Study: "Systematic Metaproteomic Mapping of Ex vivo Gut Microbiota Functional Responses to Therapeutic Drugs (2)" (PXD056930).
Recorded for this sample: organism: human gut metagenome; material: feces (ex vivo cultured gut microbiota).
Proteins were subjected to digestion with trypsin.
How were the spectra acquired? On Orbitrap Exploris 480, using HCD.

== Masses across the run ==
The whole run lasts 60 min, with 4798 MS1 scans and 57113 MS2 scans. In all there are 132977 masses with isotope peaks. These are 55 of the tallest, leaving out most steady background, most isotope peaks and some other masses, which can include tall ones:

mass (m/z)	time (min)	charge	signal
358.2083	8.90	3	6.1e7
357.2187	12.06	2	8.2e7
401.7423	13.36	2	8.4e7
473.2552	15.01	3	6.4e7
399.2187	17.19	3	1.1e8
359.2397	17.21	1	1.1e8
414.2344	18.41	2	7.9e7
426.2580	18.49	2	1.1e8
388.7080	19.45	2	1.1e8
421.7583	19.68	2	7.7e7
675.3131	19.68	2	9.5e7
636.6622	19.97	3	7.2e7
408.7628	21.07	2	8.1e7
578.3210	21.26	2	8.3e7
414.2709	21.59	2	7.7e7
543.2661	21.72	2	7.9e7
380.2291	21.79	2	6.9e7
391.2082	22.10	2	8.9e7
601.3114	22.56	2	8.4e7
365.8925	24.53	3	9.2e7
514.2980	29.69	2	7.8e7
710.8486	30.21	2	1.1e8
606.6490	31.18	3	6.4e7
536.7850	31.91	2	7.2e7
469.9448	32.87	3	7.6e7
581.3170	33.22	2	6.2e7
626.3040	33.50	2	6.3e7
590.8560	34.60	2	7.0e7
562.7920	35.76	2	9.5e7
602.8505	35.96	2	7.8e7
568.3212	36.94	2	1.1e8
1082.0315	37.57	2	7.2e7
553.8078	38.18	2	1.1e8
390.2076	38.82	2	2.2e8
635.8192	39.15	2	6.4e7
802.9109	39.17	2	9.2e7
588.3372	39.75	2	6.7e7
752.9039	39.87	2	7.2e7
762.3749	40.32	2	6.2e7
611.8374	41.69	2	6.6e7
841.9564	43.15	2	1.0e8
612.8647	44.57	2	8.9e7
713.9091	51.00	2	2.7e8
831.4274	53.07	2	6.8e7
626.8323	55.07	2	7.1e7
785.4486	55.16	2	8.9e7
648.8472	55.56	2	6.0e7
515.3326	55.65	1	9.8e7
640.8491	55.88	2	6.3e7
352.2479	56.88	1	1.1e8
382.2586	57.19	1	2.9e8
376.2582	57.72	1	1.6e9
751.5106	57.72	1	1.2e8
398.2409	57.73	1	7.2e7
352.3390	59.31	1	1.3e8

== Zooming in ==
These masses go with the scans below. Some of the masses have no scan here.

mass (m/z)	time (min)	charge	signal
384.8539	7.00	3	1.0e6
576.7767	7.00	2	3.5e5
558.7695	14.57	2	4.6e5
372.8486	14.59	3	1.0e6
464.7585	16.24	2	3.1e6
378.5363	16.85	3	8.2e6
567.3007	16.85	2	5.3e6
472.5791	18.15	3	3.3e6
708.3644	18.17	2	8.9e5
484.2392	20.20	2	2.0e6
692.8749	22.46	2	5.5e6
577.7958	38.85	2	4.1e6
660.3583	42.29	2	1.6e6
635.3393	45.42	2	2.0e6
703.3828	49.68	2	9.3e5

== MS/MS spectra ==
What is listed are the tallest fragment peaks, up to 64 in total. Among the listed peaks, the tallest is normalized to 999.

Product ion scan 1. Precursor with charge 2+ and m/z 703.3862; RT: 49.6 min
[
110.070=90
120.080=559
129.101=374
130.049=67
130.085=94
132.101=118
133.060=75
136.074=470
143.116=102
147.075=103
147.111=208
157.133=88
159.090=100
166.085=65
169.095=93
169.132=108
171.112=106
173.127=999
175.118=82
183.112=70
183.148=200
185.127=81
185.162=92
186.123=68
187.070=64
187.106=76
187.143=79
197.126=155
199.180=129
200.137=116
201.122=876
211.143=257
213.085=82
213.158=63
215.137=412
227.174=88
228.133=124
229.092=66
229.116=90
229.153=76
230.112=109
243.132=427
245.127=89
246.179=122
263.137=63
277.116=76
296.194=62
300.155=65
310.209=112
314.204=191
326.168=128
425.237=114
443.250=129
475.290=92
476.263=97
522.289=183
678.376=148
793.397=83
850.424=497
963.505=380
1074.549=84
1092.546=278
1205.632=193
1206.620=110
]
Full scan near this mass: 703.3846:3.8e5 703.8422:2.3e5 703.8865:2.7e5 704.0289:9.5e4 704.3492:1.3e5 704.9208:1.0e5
Rank 1: SILELGDGVFEVK
Match probability: 0.99
Fragment ions: 173.127 [a2]; 201.122 [b2]; 120.080 [imm F]; 850.424 [y8]; 243.132 [int. LE]; 215.137 [int. LE-CO]; 963.505 [y9]; 129.101 [y1-H2O]; 1092.546 [y10]; 147.111 [y1]; 1205.632 [y11]; 314.204 [b3]; 522.289 [y4]; 678.376 [y6]; 443.250 [b4]; 199.180 [int. IL-CO]; 246.179 [y2]; 425.237 [b4-H2O]; 171.112 [int. LG]; 143.116 [int. LG-CO]; 130.085 [y1-NH3]; 229.116 [int. EV]; 227.174 [int. IL]; 793.397 [y7]; 277.116 [int. FE]; 229.153 [y2-NH3]; 183.112 [b2-H2O]; 300.155 [int. ELG]; 296.194 [b3-H2O]

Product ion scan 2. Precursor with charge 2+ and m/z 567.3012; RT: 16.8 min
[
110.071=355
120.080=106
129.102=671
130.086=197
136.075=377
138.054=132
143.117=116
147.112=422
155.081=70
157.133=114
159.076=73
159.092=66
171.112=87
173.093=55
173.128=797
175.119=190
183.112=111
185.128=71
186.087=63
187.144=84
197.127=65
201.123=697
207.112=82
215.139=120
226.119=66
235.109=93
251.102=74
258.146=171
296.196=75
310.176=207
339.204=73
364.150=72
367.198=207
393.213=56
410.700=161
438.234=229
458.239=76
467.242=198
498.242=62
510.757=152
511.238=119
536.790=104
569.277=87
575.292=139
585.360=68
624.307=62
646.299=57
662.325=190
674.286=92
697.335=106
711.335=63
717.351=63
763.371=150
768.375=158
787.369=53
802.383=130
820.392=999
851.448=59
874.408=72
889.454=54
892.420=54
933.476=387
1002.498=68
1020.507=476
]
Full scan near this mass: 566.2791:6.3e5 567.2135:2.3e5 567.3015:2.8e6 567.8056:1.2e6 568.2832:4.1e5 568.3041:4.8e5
Rank 1: ISIGTSHGAYK
Match probability: 0.99
Fragment ions: 820.392 [y8]; 173.128 [a2]; 201.123 [b2]; 129.102 [y1-H2O]; 1020.507 [y10]; 147.112 [y1]; 933.476 [y9]; 136.075 [imm Y]; 110.071 [imm H]; 438.234 [y4]; 310.176 [y2]; 467.242 [y9²⁺]; 130.086 [y1-NH3]; 662.325 [y6]; 258.146 [int. SIG]; 410.700 [y8²⁺]; 510.757 [y10²⁺]; 763.371 [y7]; 575.292 [y5]; 802.383 [y8-H2O]; 143.117 [int. IG-CO]; 183.112 [b2-H2O]; 235.109 [int. AY]; 171.112 [int. IG]; 207.112 [int. AY-CO]; 458.239 [y9-H2O²⁺]; 296.196 [b3-H2O]; 159.076 [int. GT]; 1002.498 [y10-H2O]

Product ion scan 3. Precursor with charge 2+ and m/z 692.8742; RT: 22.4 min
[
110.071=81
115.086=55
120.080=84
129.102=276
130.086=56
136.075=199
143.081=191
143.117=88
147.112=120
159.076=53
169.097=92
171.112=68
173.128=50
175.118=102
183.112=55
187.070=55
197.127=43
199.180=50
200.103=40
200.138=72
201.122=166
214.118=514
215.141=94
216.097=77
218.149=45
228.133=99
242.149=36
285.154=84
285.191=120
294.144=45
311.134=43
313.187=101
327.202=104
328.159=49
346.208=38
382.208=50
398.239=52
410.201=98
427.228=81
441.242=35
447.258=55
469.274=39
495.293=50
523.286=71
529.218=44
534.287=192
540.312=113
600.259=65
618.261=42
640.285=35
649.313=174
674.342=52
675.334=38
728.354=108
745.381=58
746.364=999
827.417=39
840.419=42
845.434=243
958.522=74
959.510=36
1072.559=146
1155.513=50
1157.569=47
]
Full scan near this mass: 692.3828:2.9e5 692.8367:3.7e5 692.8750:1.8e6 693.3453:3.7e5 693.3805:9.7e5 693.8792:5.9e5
Rank 1: AAAVNIVPN[Deamidated]STGAAK
Match probability: 0.99
Fragment ions: 746.364 [y8]; 214.118 [b3]; 129.102 [y1-H2O]; 845.434 [y9]; 534.287 [y6]; 143.081 [b2]; 649.313 [y7]; 201.122 [y2-NH3]; 1072.559 [y11]; 147.112 [y1]; 285.191 [a4]; 540.312 [b6]; 728.354 [y8-H2O]; 327.202 [int. VNI]; 313.187 [b4]; 228.133 [int. NI]; 410.201 [b5-NH3]; 143.117 [int. AV-CO]; 285.154 [int. AVN]; 427.228 [b5]; 958.522 [y10]; 200.138 [y2-H2O]; 523.286 [b6-NH3]; 171.112 [int. AV]; 130.086 [y1-NH3]; 447.258 [y5]; 115.086 [a2]; 159.076 [int. TG]; 398.239 [int. AVNI]; 218.149 [y2]; 197.127 [int. VP]; 200.103 [int. GAA]; 827.417 [y9-H2O]; 346.208 [y4]; 242.149 [int. AAV]

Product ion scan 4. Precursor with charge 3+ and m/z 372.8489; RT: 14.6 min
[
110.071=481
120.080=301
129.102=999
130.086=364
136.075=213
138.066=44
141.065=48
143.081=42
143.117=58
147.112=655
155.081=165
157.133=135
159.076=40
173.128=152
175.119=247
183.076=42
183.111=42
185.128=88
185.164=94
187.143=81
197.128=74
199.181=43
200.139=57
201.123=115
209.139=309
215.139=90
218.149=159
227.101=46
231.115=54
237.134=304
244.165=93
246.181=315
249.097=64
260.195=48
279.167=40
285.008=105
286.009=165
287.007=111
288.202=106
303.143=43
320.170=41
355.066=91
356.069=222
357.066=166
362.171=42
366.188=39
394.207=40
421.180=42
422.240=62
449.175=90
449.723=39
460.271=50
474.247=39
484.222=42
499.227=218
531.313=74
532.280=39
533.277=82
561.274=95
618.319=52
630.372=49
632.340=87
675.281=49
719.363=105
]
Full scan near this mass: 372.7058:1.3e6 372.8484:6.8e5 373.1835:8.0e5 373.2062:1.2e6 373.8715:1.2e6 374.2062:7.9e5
Rank 1: EAEHVEGFAK
Match probability: 0.99
Fragment ions: 129.102 [y1-H2O]; 147.112 [y1]; 110.071 [imm H]; 130.086 [y1-NH3]; 120.080 [imm F]; 218.149 [y2]; 201.123 [y2-NH3]; 449.175 [b4-H2O]; 632.340 [y6-H2O]; 422.240 [y4]; 200.139 [y2-H2O]; 183.111 [y3²⁺]; 183.076 [b2-H2O]; 394.207 [y7²⁺]; 449.723 [y8-H2O²⁺]

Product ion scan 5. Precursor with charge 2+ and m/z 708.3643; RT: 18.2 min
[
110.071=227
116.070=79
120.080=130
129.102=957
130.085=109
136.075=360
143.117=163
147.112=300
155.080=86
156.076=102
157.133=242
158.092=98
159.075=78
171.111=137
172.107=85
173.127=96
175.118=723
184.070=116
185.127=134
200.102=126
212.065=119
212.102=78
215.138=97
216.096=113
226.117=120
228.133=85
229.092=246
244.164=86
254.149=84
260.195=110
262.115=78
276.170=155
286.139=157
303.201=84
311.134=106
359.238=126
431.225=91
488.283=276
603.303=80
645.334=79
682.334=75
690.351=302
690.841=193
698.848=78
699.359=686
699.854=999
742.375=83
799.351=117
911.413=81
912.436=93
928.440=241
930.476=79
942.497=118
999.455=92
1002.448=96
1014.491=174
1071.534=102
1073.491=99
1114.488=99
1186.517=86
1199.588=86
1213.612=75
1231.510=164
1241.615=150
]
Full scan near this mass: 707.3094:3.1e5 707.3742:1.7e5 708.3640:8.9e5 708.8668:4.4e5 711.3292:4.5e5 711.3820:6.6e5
Rank 1: QAQESIRDEALR
Match probability: 0.90
Fragment ions: 699.854 [prec-NH3²⁺]; 175.118 [y1]; 699.359 [prec-H2O²⁺]; 488.283 [y4]; 928.440 [b8]; 1241.615 [b11]; 359.238 [y3]; 200.102 [b2]; 942.497 [y8-NH3]; 311.134 [b3-NH3]; 1071.534 [y9-NH3]; 158.092 [y1-NH3]; 1199.588 [y10-NH3]; 172.107 [a2]; 742.375 [y6-NH3]; 911.413 [b8-NH3]; 603.303 [y5]; 1213.612 [a11]

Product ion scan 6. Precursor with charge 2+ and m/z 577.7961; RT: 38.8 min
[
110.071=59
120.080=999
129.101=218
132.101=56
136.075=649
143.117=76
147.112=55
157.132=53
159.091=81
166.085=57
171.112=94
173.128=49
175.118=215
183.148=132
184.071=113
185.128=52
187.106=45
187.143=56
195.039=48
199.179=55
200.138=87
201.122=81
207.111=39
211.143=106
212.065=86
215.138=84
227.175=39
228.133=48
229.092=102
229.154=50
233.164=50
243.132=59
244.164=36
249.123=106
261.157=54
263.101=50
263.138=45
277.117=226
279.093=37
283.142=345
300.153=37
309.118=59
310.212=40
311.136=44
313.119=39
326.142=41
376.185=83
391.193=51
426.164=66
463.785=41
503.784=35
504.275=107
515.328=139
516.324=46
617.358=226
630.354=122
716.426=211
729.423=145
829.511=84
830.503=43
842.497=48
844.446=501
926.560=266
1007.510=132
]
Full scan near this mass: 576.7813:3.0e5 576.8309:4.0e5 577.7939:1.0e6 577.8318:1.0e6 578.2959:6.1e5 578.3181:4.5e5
Rank 1: FYDVDNIIR
Match probability: 0.99
Fragment ions: 120.080 [imm F]; 136.075 [imm Y]; 844.446 [y7]; 283.142 [a2]; 175.118 [y1]; 729.423 [y6]; 515.328 [y4]; 1007.510 [y8]; 630.354 [y5]; 200.138 [int. NI-CO]; 426.164 [b3]; 199.179 [int. II-CO]; 228.133 [int. NI]; 311.136 [b2]; 227.175 [int. II]

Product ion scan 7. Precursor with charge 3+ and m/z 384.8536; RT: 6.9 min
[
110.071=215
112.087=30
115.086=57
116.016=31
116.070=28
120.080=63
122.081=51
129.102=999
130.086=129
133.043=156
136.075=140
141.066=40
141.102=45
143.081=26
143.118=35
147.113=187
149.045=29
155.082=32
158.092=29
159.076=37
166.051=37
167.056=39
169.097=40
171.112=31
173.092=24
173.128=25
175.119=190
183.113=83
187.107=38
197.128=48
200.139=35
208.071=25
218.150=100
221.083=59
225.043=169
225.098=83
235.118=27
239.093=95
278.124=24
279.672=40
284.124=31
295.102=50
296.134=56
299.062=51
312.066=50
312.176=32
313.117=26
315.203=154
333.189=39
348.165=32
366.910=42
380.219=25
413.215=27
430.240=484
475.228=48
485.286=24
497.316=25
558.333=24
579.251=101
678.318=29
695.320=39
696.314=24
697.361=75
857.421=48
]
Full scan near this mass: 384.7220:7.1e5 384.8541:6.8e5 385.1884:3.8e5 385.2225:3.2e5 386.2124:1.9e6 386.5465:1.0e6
Rank 1: ASHPGEVC[Carbamidomethyl]PAK
Match probability: 0.99
Fragment ions: 129.102 [y1-H2O]; 110.071 [imm H]; 147.113 [y1]; 133.043 [imm C(cam)]; 315.203 [y3]; 130.086 [y1-NH3]; 579.251 [b6]; 218.150 [y2]; 296.134 [b3]; 475.228 [y4]; 857.421 [y8]; 141.066 [b2-H2O]; 159.076 [b2]; 200.139 [y2-H2O]; 284.124 [int. PGE]; 678.318 [b7]; 278.124 [b3-H2O]

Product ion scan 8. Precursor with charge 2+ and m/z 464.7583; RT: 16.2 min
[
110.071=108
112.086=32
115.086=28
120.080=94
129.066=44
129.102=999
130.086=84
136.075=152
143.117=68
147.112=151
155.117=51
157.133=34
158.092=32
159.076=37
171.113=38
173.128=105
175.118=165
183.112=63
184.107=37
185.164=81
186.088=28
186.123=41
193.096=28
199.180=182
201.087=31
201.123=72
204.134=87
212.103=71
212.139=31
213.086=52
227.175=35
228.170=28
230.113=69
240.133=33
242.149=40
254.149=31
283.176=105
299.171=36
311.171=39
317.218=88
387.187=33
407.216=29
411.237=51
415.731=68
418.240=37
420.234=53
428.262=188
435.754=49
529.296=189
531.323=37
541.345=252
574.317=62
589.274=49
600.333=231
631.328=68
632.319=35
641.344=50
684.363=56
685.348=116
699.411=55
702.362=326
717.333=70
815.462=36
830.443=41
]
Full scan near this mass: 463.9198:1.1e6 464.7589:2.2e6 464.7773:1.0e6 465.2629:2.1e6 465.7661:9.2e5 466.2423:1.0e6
Rank 1: AGTVAPDLGK
Match probability: 0.99
Fragment ions: 129.102 [y1-H2O]; 600.333 [y6]; 529.296 [y5]; 147.112 [y1]; 317.218 [y3]; 204.134 [y2]; 130.086 [y1-NH3]; 212.103 [b3-H2O]; 230.113 [b3]; 420.234 [y9-H2O²⁺]; 129.066 [b2]; 186.123 [y2-H2O]; 311.171 [b4-H2O]

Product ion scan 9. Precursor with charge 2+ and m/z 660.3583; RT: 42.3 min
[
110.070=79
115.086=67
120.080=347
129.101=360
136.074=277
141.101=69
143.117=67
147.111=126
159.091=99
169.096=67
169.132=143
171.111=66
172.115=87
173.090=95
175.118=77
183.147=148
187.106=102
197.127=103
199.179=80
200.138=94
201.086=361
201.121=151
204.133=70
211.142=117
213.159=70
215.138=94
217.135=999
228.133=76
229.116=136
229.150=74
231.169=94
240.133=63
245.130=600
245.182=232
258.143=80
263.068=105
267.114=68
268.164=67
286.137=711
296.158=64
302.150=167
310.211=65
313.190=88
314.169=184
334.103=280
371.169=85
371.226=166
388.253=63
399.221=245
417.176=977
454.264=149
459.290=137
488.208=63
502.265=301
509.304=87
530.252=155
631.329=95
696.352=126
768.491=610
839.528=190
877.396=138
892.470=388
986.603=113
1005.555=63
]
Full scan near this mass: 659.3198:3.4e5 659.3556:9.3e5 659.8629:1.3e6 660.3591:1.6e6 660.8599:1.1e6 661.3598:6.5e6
Rank 1: ADM[Oxidation]FAPLVAQLK
Match probability: 0.99
Fragment ions: 417.176 [b4-CH4SO]; 768.491 [y7]; 129.101 [y1-H2O]; 120.080 [imm F]; 334.103 [b3]; 839.528 [y8]; 371.226 [y3-NH3]; 459.290 [y4]; 147.111 [y1]; 986.603 [y9]; 488.208 [b5-CH4SO]; 388.253 [y3]

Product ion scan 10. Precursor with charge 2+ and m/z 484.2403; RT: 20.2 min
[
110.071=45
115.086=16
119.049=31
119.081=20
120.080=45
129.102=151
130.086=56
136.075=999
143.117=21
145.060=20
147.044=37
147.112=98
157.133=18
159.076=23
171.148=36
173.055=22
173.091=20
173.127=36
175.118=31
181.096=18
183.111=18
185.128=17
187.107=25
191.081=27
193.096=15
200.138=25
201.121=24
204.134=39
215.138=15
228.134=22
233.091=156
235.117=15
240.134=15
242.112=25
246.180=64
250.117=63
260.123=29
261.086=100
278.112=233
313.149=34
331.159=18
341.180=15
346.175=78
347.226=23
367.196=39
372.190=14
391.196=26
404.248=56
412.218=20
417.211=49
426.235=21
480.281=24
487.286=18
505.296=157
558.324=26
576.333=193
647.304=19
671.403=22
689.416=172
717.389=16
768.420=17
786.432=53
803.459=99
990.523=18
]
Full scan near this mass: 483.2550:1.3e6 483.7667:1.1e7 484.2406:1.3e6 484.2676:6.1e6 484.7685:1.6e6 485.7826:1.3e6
Rank 1: N[Deamidated]GDTVLYGK
Match probability: 0.75
Fragment ions: 136.075 [imm Y]; 129.102 [y1-H2O]; 147.112 [y1]; 130.086 [y1-NH3]; 204.134 [y2]; 367.196 [y3]; 187.107 [y2-NH3]; 480.281 [y4]; 173.055 [b2]; 145.060 [a2]

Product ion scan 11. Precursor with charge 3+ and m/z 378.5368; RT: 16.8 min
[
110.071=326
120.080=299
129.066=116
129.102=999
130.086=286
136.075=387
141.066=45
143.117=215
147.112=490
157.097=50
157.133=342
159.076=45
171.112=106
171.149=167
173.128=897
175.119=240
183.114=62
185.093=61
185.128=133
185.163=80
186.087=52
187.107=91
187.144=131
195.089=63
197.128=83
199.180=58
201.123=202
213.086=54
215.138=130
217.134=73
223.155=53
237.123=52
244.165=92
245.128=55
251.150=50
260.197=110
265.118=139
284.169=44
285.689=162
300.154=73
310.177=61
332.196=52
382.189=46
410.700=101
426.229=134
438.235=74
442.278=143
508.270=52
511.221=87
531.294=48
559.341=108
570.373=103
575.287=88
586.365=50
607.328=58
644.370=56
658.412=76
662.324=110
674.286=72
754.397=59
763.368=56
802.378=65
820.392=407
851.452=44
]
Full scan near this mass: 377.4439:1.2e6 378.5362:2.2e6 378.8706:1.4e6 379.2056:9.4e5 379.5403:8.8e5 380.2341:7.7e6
The same neutral mass as scan 2, at another charge and at about the same time. Shared peaks include that scan's y1, y2, y4, y5, y6, y7, y8 and y8²⁺.
Rank 1: ISIGTSHGAYK
Match probability: 0.99
Fragment ions: 129.102 [y1-H2O]; 173.128 [a2]; 147.112 [y1]; 820.392 [y8]; 136.075 [imm Y]; 110.071 [imm H]; 130.086 [y1-NH3]; 201.123 [b2]; 662.324 [y6]; 410.700 [y8²⁺]; 575.287 [y5]; 438.235 [y4]; 802.378 [y8-H2O]; 183.114 [b2-H2O]; 310.177 [y2]; 763.368 [y7]; 382.189 [y7²⁺]

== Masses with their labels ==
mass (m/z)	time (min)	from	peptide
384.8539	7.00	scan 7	ASHPGEVC[Carbamidomethyl]PAK
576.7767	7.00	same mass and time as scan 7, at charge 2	ASHPGEVC[Carbamidomethyl]PAK
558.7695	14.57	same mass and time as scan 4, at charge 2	EAEHVEGFAK
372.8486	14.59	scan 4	EAEHVEGFAK
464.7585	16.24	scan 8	AGTVAPDLGK
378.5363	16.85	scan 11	ISIGTSHGAYK
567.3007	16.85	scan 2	ISIGTSHGAYK
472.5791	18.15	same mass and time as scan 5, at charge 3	QAQESIRDEALR
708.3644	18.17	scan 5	QAQESIRDEALR
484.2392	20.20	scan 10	N[Deamidated]GDTVLYGK (uncertain)
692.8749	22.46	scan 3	AAAVNIVPN[Deamidated]STGAAK
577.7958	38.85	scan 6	FYDVDNIIR
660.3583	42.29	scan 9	ADM[Oxidation]FAPLVAQLK
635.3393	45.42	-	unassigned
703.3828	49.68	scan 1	SILELGDGVFEVK